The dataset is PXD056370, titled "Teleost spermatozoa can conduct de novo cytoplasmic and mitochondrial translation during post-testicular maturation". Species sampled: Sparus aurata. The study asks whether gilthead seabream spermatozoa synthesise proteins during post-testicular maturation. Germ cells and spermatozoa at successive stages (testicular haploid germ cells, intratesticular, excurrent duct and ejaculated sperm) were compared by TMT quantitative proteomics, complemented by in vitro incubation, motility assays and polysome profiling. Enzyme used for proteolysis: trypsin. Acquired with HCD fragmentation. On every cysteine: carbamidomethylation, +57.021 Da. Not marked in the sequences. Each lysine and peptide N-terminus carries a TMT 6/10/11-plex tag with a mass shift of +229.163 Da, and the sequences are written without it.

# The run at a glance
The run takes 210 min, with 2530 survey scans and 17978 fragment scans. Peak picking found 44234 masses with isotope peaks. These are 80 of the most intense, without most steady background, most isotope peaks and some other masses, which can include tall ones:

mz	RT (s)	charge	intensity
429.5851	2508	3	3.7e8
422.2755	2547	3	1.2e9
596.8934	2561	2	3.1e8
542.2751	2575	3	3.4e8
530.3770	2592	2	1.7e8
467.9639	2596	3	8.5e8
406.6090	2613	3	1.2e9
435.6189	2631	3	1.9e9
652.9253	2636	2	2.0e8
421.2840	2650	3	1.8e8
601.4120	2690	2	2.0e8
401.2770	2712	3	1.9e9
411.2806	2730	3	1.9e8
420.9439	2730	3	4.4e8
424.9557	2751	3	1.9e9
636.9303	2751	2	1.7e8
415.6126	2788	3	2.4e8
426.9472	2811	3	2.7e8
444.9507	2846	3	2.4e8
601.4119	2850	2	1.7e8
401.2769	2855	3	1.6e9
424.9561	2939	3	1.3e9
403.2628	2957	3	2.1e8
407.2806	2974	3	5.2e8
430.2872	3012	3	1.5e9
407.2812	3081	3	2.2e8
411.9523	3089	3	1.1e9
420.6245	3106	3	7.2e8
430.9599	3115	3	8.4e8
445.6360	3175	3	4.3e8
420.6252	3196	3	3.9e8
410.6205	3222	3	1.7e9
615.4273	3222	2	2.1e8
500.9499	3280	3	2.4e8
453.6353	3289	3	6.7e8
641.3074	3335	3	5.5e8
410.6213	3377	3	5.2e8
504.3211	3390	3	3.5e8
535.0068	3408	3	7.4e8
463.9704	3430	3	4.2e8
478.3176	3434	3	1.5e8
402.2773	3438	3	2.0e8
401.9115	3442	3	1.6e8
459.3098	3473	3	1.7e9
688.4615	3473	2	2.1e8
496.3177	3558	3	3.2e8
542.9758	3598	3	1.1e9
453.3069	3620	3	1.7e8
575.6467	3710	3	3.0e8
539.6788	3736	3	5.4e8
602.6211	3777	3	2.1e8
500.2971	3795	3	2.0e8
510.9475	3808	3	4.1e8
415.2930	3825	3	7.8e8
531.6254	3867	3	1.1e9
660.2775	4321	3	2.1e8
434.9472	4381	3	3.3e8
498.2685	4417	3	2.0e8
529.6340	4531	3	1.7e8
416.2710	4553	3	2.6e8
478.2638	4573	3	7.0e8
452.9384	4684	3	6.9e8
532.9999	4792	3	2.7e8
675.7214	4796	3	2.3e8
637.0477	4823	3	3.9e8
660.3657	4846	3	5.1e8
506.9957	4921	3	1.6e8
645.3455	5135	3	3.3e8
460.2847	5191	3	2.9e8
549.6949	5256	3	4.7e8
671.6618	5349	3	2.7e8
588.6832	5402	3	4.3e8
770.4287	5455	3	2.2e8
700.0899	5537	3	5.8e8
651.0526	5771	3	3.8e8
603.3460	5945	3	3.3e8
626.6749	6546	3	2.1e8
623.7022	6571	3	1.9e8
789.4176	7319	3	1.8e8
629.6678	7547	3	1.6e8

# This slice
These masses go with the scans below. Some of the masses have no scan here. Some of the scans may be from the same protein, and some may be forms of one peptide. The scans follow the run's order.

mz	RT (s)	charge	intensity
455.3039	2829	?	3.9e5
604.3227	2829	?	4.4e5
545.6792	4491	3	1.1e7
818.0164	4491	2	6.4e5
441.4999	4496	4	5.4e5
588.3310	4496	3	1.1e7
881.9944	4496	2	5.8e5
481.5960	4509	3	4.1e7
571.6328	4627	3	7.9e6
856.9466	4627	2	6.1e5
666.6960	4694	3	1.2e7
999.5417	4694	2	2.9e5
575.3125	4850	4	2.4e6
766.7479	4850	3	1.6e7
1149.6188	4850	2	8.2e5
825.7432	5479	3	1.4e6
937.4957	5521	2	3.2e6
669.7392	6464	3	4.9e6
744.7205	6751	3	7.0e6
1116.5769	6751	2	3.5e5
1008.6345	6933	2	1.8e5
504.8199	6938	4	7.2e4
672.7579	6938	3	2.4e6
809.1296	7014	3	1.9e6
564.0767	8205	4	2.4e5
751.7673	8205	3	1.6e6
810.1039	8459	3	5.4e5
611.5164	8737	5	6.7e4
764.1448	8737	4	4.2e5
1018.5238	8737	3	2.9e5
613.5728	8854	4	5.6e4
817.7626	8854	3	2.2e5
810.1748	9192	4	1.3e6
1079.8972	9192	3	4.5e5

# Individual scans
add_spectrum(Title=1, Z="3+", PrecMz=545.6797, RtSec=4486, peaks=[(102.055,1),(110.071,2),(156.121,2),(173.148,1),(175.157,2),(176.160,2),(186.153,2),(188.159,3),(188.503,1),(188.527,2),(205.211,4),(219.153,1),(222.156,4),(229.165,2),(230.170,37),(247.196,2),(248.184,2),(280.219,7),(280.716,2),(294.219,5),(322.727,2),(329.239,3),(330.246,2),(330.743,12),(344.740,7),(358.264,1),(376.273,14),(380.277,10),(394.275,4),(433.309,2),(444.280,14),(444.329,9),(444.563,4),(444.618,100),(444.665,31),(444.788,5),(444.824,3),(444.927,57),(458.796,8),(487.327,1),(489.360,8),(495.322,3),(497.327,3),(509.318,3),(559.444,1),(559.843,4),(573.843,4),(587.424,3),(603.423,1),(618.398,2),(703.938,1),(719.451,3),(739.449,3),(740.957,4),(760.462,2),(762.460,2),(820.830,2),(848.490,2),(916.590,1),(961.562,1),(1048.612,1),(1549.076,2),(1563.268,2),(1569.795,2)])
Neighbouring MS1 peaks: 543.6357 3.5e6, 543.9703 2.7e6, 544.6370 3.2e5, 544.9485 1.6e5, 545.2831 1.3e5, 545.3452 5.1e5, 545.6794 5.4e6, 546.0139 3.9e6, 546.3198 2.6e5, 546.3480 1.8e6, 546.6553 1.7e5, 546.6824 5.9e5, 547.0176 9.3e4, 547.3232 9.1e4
Ion assignments:
mz,ion
230.170,cleaved tag
376.273,y1
458.796,b4++
489.360,y2
344.740,b2++
294.219,b1++
394.275,b3++
573.843,b6++
719.451,y4
587.424,b1
509.318,b5++
848.490,y5
618.398,y3
358.264,y1-H2O
559.444,a1
916.590,b4
102.055,immonium E
1048.612,y7
Top hit: KTVETELK, 99%
Protein: 14-3-3 protein epsilon (LOC115593449, A0A671W001)

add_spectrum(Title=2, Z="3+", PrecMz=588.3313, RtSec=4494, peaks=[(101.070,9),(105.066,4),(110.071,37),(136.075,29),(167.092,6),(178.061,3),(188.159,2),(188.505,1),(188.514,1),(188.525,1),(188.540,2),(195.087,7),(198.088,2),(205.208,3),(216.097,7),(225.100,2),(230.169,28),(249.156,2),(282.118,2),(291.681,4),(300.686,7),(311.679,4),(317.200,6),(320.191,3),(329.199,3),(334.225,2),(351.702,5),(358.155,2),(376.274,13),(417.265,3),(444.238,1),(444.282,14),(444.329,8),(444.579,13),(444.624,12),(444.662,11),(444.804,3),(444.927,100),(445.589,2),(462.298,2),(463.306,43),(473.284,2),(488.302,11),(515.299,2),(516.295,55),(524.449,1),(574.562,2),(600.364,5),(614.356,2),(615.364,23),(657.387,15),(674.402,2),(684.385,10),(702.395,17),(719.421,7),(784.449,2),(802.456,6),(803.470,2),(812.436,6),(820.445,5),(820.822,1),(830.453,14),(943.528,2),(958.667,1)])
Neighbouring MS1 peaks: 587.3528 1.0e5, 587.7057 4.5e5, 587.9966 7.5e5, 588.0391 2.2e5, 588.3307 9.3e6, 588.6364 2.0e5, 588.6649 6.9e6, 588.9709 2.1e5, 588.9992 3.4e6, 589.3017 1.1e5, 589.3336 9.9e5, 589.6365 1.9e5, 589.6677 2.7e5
Ion assignments:
mz,ion
516.295,b3
463.306,y2
110.071,immonium H
136.075,immonium Y
230.169,cleaved tag
615.364,b4
702.395,b5
657.387,y4
830.453,b6
376.274,y1
488.302,a3
684.385,b5-H2O
101.070,immonium Q
195.087,GH internal
300.686,y3++
216.097,SQ internal
167.092,GH-CO internal
317.200,b1
802.456,a6
812.436,b6-H2O
600.364,y3
820.445,y5
291.681,y3-H2O++
320.191,y4-H2O++
329.199,y4++
417.265,a2
674.402,a5
803.470,a6 M+1
282.118,GHS internal
358.155,YGH internal
198.088,SQ-H2O internal
225.100,HS internal
Top hit: SQAVSQLYGHSK, 99%
Protein: WD repeat-containing protein 76 (wdr76, A0A671WLA5)

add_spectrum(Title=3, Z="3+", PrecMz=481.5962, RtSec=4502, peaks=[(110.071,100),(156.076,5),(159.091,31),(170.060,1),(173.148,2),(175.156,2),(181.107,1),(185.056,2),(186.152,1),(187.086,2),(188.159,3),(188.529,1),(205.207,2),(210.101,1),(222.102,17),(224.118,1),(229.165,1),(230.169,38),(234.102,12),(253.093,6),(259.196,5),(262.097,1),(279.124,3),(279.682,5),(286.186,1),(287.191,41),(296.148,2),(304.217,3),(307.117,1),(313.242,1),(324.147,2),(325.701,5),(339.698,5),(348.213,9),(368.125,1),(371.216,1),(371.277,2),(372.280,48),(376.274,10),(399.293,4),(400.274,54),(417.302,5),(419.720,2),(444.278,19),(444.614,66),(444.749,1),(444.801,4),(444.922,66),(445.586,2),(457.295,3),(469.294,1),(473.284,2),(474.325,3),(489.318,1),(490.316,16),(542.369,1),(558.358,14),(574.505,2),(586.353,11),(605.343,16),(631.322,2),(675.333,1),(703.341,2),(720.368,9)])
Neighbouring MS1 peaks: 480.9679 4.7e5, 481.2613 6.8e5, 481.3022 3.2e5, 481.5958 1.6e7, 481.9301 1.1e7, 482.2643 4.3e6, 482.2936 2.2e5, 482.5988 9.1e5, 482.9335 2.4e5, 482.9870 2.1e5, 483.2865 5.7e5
Ion assignments: none
Top hit: no confident match

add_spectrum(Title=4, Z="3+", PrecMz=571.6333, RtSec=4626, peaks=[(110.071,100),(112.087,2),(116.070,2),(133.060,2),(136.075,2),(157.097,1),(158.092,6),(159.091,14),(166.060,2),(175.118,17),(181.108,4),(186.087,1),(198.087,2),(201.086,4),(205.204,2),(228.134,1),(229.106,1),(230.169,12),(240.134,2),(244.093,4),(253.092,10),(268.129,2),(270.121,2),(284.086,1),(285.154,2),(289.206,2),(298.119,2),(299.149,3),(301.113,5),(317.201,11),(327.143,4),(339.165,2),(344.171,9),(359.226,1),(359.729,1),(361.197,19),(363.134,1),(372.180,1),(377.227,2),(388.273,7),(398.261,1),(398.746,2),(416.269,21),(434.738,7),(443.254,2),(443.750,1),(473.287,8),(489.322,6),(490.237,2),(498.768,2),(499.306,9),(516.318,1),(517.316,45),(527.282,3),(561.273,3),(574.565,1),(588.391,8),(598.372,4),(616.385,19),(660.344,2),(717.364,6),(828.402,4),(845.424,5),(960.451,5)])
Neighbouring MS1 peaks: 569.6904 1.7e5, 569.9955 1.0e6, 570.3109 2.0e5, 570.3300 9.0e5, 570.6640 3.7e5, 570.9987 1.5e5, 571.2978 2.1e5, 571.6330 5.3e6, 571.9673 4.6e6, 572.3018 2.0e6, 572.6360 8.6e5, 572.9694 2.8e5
Ion assignments:
mz,ion
110.071,immonium H
517.316,b3
416.269,b2
616.385,b4
361.197,y2
175.118,y1
159.091,immonium W
230.169,cleaved tag
317.201,b1
253.092,HD internal
499.306,b3-H2O
344.171,y2-NH3
588.391,a4
388.273,a2
434.738,b6++
489.322,a3
158.092,y1-NH3
717.364,y6
845.424,y7
960.451,y8
301.113,DQG internal
598.372,b4-H2O
244.093,DQ internal
828.402,y7-NH3
201.086,AE internal
527.282,b8++
561.273,y4
498.768,b7++
660.344,y5
289.206,a1
377.227,b5++
285.154,QGV internal
112.087,immonium R-NH3
490.237,y3
186.087,QG internal
228.134,GVA internal
157.097,GV internal
398.261,b2-H2O
Top hit: SVTVHDQGVAEWR, 99%
Protein: E1 ubiquitin-activating enzyme (uba1, A0A671UQN0)

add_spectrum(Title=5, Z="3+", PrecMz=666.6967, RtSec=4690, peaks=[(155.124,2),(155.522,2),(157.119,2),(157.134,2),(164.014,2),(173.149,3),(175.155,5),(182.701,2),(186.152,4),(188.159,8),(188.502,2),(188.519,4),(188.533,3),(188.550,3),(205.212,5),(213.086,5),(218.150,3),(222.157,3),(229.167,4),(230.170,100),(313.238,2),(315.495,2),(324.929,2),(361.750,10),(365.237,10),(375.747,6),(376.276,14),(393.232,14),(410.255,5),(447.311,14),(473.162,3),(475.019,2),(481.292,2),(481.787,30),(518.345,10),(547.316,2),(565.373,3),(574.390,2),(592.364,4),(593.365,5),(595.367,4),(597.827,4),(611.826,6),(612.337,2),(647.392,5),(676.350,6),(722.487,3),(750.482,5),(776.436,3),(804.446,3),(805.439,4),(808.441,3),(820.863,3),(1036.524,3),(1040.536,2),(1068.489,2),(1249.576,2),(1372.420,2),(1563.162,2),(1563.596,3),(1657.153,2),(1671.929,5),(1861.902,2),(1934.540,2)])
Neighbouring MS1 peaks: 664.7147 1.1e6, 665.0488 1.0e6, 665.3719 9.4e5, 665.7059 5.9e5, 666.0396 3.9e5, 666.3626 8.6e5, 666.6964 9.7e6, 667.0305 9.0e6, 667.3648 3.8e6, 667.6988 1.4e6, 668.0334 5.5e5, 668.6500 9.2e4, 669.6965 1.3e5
Ion assignments:
mz,ion
230.170,cleaved tag
481.787,b4++
393.232,b1
447.311,y2
376.276,y1
365.237,a1
518.345,y3
676.350,b7++
611.826,b6++
375.747,b2++
750.482,b2
647.392,y4
776.436,y5
1036.524,y7
722.487,a2
473.162,PDME internal
547.316,b5++
612.337,b6++ M+1
Top hit: YKPDMEEEAAK, 99%
Protein: Proteasome subunit beta (PSMB7, A0A671XMX3)

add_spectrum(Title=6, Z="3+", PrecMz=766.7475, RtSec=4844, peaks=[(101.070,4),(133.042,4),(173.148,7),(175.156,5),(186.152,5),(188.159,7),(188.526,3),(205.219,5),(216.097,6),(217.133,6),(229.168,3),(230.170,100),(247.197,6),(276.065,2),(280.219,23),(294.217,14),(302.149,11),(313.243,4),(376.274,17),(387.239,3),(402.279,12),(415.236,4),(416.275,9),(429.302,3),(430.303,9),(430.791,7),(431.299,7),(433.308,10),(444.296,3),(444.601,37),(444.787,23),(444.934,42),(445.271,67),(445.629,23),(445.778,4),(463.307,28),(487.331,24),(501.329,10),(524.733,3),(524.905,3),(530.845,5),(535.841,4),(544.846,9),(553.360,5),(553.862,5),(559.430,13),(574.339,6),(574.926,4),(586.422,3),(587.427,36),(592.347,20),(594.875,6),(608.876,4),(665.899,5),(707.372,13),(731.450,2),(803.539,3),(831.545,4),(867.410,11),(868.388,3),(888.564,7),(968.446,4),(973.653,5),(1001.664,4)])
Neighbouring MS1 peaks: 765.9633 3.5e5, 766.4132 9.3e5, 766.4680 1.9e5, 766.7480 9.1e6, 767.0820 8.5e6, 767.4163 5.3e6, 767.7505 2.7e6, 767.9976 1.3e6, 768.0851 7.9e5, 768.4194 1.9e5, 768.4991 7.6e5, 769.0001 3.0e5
Ion assignments:
mz,ion
230.170,cleaved tag
587.427,b1
463.307,y2
444.787,b4++
592.347,y3
376.274,y1
294.217,b1++
707.372,y4
559.430,a1
867.410,y5
302.149,PFG internal
501.329,b5++
416.275,b3++
544.846,b6++
888.564,b4
574.339,y3-H2O
973.653,a5
665.899,b8++
133.042,immonium C(cam)
535.841,b6-H2O++
608.876,b7++
831.545,b3
101.070,immonium Q
415.236,PFGL internal
1001.664,b5
968.446,y6
Top hit: KPFGLSQNTCDESK, 99%
Protein: Speriolin-like protein (LOC115567659, A0A671UZT0)

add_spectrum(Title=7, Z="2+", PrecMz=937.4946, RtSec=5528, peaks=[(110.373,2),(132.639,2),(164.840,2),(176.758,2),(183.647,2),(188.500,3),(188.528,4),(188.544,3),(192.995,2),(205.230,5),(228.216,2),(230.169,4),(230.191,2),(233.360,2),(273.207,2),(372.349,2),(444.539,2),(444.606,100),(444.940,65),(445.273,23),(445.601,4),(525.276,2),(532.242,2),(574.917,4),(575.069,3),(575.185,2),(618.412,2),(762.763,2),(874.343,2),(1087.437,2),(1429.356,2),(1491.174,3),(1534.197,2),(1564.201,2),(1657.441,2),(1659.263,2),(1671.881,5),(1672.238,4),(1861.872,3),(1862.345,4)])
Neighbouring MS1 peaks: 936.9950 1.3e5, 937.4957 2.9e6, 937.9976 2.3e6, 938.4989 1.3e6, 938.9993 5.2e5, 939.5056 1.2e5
Ion assignments:
mz,ion
445.273,b2
230.169,cleaved tag
Top hit: TNTWEGVAPMNIRR, 60%
Protein: Kelch-like protein 17 (KLHL17, A0A671U2H9), if the peptide is right

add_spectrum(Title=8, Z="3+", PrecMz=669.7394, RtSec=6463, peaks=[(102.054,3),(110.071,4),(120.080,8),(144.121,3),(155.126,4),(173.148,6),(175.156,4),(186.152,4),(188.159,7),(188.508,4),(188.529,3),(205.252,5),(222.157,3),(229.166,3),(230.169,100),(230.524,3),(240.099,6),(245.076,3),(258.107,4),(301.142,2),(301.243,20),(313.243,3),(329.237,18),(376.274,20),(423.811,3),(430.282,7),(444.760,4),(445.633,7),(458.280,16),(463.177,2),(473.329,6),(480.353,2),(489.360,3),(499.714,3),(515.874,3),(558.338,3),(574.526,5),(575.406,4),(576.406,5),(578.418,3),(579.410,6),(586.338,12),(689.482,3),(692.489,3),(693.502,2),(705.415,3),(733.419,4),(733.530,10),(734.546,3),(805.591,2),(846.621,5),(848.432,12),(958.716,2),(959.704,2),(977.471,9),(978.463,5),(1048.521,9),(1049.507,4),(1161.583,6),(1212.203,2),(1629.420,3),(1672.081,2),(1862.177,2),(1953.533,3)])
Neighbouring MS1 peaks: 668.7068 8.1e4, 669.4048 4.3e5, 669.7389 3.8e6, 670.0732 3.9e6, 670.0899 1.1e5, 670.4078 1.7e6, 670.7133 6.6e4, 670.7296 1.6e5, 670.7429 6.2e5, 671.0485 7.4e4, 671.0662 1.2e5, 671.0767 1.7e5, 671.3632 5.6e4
Ion assignments:
mz,ion
230.169,cleaved tag
376.274,y1
301.243,a1
329.237,b1
458.280,b2
586.338,b3
848.432,b5
733.530,y2
977.471,b6
1048.521,b7
120.080,immonium F
430.282,a2
1161.583,b8
978.463,b6 M+1
846.621,y3
1049.507,b7 M+1
558.338,a3
102.054,immonium E
734.546,y2 M+1
515.874,y5++
423.811,y3++
480.353,y4++
463.177,FDEA internal
959.704,y4
Top hit: VEQFDEALIKK, 99%
Protein: E1 ubiquitin-activating enzyme (uba1, A0A671UQN0)

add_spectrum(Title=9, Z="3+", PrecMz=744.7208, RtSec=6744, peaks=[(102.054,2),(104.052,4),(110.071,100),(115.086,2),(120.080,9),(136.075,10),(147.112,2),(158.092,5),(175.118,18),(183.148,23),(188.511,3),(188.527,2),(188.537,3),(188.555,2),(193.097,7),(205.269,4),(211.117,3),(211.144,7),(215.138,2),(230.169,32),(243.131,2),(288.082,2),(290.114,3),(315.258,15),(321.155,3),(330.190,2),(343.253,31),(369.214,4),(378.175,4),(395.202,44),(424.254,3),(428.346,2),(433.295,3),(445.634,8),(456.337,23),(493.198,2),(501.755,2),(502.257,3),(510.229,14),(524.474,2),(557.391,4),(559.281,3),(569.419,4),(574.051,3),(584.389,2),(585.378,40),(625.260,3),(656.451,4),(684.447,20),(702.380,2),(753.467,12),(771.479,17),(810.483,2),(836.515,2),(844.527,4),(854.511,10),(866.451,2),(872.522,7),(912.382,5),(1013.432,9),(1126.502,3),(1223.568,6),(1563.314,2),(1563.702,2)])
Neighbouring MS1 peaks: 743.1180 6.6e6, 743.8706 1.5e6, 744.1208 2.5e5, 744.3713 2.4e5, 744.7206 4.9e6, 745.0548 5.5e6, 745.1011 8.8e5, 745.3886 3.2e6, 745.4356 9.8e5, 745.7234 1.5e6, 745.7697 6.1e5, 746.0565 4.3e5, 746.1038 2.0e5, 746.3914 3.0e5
Ion assignments:
mz,ion
110.071,immonium H
395.202,y3
585.378,b3
230.169,cleaved tag
343.253,b1
183.148,PL-CO internal
456.337,b2
684.447,b4
175.118,y1
771.479,b5
315.258,a1
510.229,y4
753.467,b5-H2O
136.075,immonium Y
854.511,b6-H2O
1013.432,y9
211.144,PL internal
872.522,b6
1223.568,y11
912.382,y8
158.092,y1-NH3
844.527,a6
656.451,a4
104.052,immonium M
369.214,PLTG internal
378.175,y3-NH3
290.114,TGM internal
321.155,y2-NH3
625.260,y5
102.054,immonium E
493.198,y4-NH3
215.138,LT internal
428.346,a2
243.131,IE internal
288.082,DDG internal
Top hit: IIEVSTHPLTGMVDDGYR, 99%
Protein: Speriolin-like protein (LOC115567659, A0A671UZT0)

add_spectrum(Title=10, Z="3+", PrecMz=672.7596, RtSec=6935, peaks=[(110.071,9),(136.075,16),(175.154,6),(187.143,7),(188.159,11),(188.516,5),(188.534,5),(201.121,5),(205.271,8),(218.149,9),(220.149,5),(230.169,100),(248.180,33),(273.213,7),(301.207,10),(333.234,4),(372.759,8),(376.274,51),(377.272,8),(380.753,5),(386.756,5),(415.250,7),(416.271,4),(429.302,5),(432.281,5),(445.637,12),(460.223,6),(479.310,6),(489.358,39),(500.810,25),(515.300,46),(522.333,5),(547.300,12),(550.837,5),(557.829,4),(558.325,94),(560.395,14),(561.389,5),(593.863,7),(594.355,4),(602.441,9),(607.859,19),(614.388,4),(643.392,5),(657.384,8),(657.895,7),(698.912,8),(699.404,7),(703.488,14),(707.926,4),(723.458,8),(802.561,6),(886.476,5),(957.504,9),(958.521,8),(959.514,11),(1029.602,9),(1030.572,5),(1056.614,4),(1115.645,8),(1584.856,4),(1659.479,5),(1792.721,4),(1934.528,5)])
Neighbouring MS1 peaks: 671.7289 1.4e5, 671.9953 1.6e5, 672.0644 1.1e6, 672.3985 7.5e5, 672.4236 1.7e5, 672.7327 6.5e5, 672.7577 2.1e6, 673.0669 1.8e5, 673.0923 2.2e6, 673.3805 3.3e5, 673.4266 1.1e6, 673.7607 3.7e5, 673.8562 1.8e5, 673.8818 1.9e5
Ion assignments:
mz,ion
230.169,cleaved tag
558.325,b6++
376.274,y1
489.358,y2
500.810,b5++
607.859,b7++
703.488,y4
301.207,b1
602.441,y3
698.912,b9-H2O++
1115.645,b6
377.272,y1 M+1
415.250,b2
273.213,a1
699.404,b9-NH3++
802.561,y5
201.121,VT internal
386.756,b3++
557.829,y8-NH3++
Top hit: ANKLDDVVTIIK, 99%
Protein: type I protein arginine methyltransferase (PRMT1, A0A671YFH5)

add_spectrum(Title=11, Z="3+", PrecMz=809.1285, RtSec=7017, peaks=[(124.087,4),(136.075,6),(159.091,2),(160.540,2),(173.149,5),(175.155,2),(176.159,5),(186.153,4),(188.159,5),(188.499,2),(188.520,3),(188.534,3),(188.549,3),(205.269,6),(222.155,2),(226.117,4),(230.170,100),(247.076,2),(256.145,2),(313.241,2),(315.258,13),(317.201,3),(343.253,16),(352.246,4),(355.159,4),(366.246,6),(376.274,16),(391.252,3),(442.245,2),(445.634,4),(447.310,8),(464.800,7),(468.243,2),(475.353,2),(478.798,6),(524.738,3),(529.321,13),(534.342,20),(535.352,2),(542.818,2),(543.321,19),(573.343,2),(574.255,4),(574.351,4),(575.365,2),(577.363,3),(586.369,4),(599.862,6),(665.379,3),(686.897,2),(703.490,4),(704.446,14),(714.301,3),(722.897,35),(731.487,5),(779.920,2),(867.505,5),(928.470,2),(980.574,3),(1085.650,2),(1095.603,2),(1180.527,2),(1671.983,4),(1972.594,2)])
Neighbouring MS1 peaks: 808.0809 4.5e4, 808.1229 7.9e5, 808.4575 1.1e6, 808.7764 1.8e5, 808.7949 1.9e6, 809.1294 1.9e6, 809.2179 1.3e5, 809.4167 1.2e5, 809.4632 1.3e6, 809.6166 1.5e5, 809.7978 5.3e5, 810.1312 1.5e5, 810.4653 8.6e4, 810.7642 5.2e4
Ion assignments:
mz,ion
230.170,cleaved tag
722.897,b9++
534.342,y3
543.321,b6++
376.274,y1
704.446,y5
447.310,y2
599.862,b7++
136.075,immonium Y
478.798,b5++
366.246,b3++
867.505,y6
731.487,b3
355.159,PQE internal
703.490,a3
317.201,b1
665.379,b8++
714.301,PQELMD internal
980.574,y7
535.352,y3 M+1
1085.650,b6
468.243,PQEL internal
1095.603,y8
Top hit: SGKPQELMDLYGISAK picked at isotope +1, 99%
Protein: Transketolase (TKTL2, A0A671USA3)

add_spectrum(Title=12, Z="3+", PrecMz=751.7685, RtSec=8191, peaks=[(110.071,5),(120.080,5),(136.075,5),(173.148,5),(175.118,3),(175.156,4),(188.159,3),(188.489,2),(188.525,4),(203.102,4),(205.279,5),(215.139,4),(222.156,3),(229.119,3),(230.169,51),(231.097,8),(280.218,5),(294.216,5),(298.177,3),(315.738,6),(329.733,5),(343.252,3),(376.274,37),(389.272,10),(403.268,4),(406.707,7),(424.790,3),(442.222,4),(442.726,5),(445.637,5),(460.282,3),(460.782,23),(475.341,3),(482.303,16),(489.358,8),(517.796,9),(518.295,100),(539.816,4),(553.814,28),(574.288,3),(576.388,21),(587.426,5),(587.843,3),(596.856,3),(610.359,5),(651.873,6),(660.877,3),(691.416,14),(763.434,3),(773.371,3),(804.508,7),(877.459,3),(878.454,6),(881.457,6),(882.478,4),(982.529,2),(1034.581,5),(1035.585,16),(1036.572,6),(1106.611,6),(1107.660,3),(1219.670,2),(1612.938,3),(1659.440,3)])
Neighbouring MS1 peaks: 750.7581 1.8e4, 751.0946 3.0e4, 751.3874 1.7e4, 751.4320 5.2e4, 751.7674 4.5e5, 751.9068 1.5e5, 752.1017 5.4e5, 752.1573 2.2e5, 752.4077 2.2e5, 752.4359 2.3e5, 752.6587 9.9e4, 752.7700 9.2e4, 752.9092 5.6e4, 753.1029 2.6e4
Ion assignments:
mz,ion
518.295,b5++
230.169,cleaved tag
376.274,y1
553.814,b6++
460.782,b4++
576.388,y3
1035.585,b5
691.416,y4
517.796,y7++
489.358,y2
231.097,TE internal
804.508,y5
1036.572,b5 M+1
1106.611,b6
651.873,b8-H2O++
294.216,b1++
587.426,b1
1034.581,y7
120.080,immonium F
610.359,b7++
329.733,b2++
215.139,IT internal
403.268,b3++
203.102,TE-CO internal
660.877,b8++
229.119,LD internal
Top hit: KAFDDAITELDSIK, 99%
Protein: a variant or close relative of 14-3-3 protein epsilon (LOC115593449, A0A671W001)

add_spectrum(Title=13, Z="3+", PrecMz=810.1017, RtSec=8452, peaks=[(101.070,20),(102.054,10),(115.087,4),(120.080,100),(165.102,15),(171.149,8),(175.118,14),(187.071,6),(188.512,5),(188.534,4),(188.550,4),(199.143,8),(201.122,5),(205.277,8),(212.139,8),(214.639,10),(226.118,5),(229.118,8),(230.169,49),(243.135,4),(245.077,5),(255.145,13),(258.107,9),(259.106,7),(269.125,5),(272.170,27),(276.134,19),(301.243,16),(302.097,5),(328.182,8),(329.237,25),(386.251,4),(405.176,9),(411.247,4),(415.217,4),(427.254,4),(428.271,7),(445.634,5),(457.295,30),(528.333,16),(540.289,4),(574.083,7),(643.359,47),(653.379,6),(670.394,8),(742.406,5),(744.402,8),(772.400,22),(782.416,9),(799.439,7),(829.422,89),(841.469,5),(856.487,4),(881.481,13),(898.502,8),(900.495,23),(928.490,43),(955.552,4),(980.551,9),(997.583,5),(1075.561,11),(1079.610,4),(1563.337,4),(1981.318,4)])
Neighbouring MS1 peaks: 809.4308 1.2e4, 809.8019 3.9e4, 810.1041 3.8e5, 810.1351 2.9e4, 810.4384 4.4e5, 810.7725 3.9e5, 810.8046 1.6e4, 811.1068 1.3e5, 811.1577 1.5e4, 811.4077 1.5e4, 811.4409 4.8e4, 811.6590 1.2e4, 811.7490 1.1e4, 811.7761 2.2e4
Ion assignments:
mz,ion
120.080,immonium F
829.422,b6
230.169,cleaved tag
643.359,b4
928.490,b7
457.295,b2
272.170,y2
329.237,b1
900.495,a7
772.400,b5
101.070,immonium Q
276.134,FQ internal
301.243,a1
528.333,b3
175.118,y1
881.481,y7-NH3
255.145,y2-NH3
1075.561,b8
102.054,immonium E
214.639,y3++
980.551,y8-NH3
258.107,QE internal
405.176,FQE internal
782.416,y6-NH3
171.149,VV-CO internal
744.402,a5
328.182,EVV internal
229.118,EV internal
898.502,y7
670.394,y5
199.143,VV internal
428.271,y3
799.439,y6
187.071,AD internal
997.583,y8
245.077,DE internal
201.122,EV-CO internal
302.097,DEG internal
1079.610,y9-NH3
411.247,y3-NH3
427.254,EVVV internal
243.135,EI internal
540.289,y4-NH3
Top hit: VQADEGVFQEVVVEIERPR, 99%
Protein: IQ motif and ubiquitin domain containing (IQUB, A0A671UIS3)

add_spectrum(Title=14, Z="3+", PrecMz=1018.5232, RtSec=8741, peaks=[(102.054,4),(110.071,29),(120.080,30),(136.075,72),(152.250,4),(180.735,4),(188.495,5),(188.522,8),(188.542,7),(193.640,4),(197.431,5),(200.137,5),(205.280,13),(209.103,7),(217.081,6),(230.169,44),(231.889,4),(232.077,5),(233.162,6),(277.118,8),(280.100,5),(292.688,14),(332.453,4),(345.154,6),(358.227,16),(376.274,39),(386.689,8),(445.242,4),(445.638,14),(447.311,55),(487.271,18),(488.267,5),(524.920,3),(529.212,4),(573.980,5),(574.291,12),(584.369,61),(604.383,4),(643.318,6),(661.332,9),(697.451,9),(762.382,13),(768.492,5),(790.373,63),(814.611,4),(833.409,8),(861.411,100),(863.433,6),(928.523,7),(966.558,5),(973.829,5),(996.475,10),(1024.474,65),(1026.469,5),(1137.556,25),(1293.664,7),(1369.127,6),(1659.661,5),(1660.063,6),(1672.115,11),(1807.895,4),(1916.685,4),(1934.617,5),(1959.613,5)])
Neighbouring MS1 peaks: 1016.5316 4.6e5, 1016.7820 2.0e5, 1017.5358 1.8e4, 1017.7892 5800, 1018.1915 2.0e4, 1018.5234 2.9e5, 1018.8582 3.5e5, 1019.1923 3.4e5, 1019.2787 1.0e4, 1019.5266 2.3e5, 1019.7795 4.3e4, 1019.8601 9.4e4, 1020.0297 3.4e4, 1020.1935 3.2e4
Ion assignments:
mz,ion
861.411,b6
136.075,immonium Y
1024.474,b7
790.373,b5
584.369,y3
447.311,y2
230.169,cleaved tag
376.274,y1
120.080,immonium F
110.071,immonium H
1137.556,b8
487.271,b2
358.227,b1
292.688,y3++
762.382,a5
996.475,a7
661.332,b4
697.451,y4
277.118,FE internal
833.409,a6
209.103,HA internal
928.523,y6
345.154,LCA internal
217.081,ES internal
643.318,b4-H2O
232.077,CA internal
488.267,b2 M+1
768.492,y5
102.054,immonium E
Top hit: QESSEAYLVGLFEDTNLCAIHAK, 99%
Protein: Core Histone H2A/H2B/H3 domain-containing protein (A0A671TM75)

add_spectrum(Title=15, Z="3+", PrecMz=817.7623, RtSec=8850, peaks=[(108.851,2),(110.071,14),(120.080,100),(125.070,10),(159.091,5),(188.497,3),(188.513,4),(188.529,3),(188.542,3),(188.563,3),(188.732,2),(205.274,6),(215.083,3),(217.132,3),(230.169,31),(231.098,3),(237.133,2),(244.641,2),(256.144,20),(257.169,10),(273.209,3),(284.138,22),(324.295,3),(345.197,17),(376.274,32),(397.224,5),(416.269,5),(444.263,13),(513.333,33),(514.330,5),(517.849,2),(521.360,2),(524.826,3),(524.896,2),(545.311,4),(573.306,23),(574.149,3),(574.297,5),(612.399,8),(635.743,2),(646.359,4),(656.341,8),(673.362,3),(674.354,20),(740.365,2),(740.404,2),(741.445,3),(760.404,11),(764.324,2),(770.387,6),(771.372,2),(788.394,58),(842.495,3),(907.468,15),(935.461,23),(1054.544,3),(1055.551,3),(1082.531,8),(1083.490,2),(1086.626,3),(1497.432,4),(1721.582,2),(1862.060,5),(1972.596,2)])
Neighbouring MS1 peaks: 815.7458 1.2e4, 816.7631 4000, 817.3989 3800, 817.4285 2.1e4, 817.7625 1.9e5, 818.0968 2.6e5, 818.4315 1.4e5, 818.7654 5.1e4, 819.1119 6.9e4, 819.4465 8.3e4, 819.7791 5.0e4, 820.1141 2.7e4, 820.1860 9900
Ion assignments:
mz,ion
120.080,immonium F
788.394,b5
513.333,y2
376.274,y1
230.169,cleaved tag
935.461,b6
573.306,b3
284.138,PW internal
256.144,PW-CO internal
674.354,b4
345.197,b1
907.468,a6
110.071,immonium H
444.263,b2
760.404,a5
257.169,y2++
656.341,b4-H2O
612.399,y3
1082.531,b7
770.387,b5-H2O
416.269,a2
514.330,y2 M+1
397.224,PWL internal
159.091,immonium W
646.359,a4
545.311,a3
1055.551,a7 M+1
842.495,y5
231.098,ET internal
741.445,y4
1054.544,a7
1086.626,y7
237.133,VH internal
771.372,b5-NH3
Top hit: DVETNFFPWLMTEVHK, 99%
Protein: Radial spoke head 3 (RSPH3, A0A671VFQ6)

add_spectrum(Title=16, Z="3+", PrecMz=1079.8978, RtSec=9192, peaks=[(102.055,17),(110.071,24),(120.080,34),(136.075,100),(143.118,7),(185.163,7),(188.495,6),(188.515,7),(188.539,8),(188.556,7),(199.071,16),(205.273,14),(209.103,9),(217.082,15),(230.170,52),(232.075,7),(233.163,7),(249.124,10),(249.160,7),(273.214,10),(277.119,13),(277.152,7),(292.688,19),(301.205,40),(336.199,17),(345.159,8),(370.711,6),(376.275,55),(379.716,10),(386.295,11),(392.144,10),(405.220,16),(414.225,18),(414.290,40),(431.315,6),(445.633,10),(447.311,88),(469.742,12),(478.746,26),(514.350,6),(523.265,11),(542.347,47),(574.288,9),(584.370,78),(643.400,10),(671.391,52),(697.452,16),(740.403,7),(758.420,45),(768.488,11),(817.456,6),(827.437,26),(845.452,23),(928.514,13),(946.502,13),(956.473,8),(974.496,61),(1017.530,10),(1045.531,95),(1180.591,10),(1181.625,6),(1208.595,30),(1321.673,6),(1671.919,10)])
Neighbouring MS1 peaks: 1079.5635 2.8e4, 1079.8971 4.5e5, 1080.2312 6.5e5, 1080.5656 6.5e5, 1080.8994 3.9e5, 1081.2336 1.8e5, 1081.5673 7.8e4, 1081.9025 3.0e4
Against scan 14, the neutral mass is about 184.12 Da heavier. Shared peaks include that scan's y1, y2, y3, y3++, y4, y5 and y6. Shifted by that mass: that scan's b1 to 542.347 (b3 here), b2 to 671.391 (b4 here), b4 to 845.452 (b6 here), b5 to 974.496 (b7 here), b6 to 1045.531 (b8 here).
Ion assignments:
mz,ion
136.075,immonium Y
1045.531,b8
447.311,y2
584.370,y3
974.496,b7
376.275,y1
230.170,cleaved tag
671.391,b4
542.347,b3
758.420,b5
301.205,b1
414.290,b2
120.080,immonium F
1208.595,b9
827.437,b6-H2O
110.071,immonium H
845.452,b6
292.688,y3++
102.055,immonium E
199.071,ES-H2O internal
697.452,y4
217.082,ES internal
946.502,a7
277.119,FE internal
928.514,y6
768.488,y5
386.295,a2
273.214,a1
249.124,FE-CO internal
1180.591,a9
643.400,a4
392.144,FED internal
1017.530,a8
209.103,HA internal
345.159,LCA internal
277.152,YL internal
232.075,CA internal
249.160,YL-CO internal
1321.673,b10
817.456,a6
514.350,a3
Top hit: ALQESSEAYLVGLFEDTNLCAIHAK, 99%
Protein: Core Histone H2A/H2B/H3 domain-containing protein (A0A671TM75)

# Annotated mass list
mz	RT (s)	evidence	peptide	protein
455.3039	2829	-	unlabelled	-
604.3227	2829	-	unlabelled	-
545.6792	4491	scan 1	KTVETELK	14-3-3 protein epsilon (A0A671W001)
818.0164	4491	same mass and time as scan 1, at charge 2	KTVETELK	14-3-3 protein epsilon (A0A671W001)
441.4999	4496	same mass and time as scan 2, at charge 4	SQAVSQLYGHSK	wdr76
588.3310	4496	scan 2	SQAVSQLYGHSK	wdr76
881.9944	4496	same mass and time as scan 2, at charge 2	SQAVSQLYGHSK	wdr76
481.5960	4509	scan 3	unlabelled	-
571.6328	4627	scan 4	SVTVHDQGVAEWR	uba1
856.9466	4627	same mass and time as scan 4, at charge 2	SVTVHDQGVAEWR	uba1
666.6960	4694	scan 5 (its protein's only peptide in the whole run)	YKPDMEEEAAK	PSMB7 (rests on one peptide)
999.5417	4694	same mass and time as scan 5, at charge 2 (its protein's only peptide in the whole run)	YKPDMEEEAAK	PSMB7 (rests on one peptide)
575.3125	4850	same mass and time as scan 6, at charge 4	KPFGLSQNTCDESK	Speriolin-like protein (A0A671UZT0)
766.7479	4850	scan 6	KPFGLSQNTCDESK	Speriolin-like protein (A0A671UZT0)
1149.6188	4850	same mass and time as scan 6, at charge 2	KPFGLSQNTCDESK	Speriolin-like protein (A0A671UZT0)
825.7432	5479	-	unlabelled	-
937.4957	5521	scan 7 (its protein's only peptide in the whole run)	TNTWEGVAPMNIRR (uncertain)	KLHL17, if the peptide is right (rests on one peptide)
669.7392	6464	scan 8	VEQFDEALIKK	uba1
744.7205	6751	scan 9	IIEVSTHPLTGMVDDGYR	Speriolin-like protein (A0A671UZT0)
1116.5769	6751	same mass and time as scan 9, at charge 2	IIEVSTHPLTGMVDDGYR	Speriolin-like protein (A0A671UZT0)
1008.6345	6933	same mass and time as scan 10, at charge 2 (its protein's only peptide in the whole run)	ANKLDDVVTIIK	PRMT1 (rests on one peptide)
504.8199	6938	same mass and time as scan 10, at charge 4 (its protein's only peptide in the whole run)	ANKLDDVVTIIK	PRMT1 (rests on one peptide)
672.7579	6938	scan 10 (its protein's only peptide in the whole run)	ANKLDDVVTIIK	PRMT1 (rests on one peptide)
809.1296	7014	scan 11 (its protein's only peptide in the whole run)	SGKPQELMDLYGISAK picked at isotope +1	TKTL2 (rests on one peptide)
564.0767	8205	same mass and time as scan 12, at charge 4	KAFDDAITELDSIK	a variant or close relative of 14-3-3 protein epsilon (A0A671W001)
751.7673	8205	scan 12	KAFDDAITELDSIK	a variant or close relative of 14-3-3 protein epsilon (A0A671W001)
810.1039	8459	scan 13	VQADEGVFQEVVVEIERPR	IQUB
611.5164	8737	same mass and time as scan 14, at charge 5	QESSEAYLVGLFEDTNLCAIHAK	Core Histone H2A/H2B/H3 domain-containing protein (A0A671TM75)
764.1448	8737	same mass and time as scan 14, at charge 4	QESSEAYLVGLFEDTNLCAIHAK	Core Histone H2A/H2B/H3 domain-containing protein (A0A671TM75)
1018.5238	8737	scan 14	QESSEAYLVGLFEDTNLCAIHAK	Core Histone H2A/H2B/H3 domain-containing protein (A0A671TM75)
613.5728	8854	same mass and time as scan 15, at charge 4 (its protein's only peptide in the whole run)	DVETNFFPWLMTEVHK	RSPH3 (rests on one peptide)
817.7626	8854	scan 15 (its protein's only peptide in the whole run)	DVETNFFPWLMTEVHK	RSPH3 (rests on one peptide)
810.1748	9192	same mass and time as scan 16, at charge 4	ALQESSEAYLVGLFEDTNLCAIHAK	Core Histone H2A/H2B/H3 domain-containing protein (A0A671TM75)
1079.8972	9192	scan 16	ALQESSEAYLVGLFEDTNLCAIHAK	Core Histone H2A/H2B/H3 domain-containing protein (A0A671TM75)

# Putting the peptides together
- Scans 1 and 12: 2 peptides of 14-3-3 protein epsilon (LOC115593449, A0A671W001) or of its close relatives.
- Scans 4 and 8: 2 peptides of E1 ubiquitin-activating enzyme (uba1, A0A671UQN0). These scans cover residues 131-143 and 408-418 of its 1090 residues.
- Scans 6 and 9: 2 peptides of Speriolin-like protein (LOC115567659, A0A671UZT0). These scans cover residues 61-74 and 161-178 of its 273 residues.
- Scans 14 and 16: 2 peptides of Core Histone H2A/H2B/H3 domain-containing protein (A0A671TM75). These scans cover residues 176-200 of its 220 residues.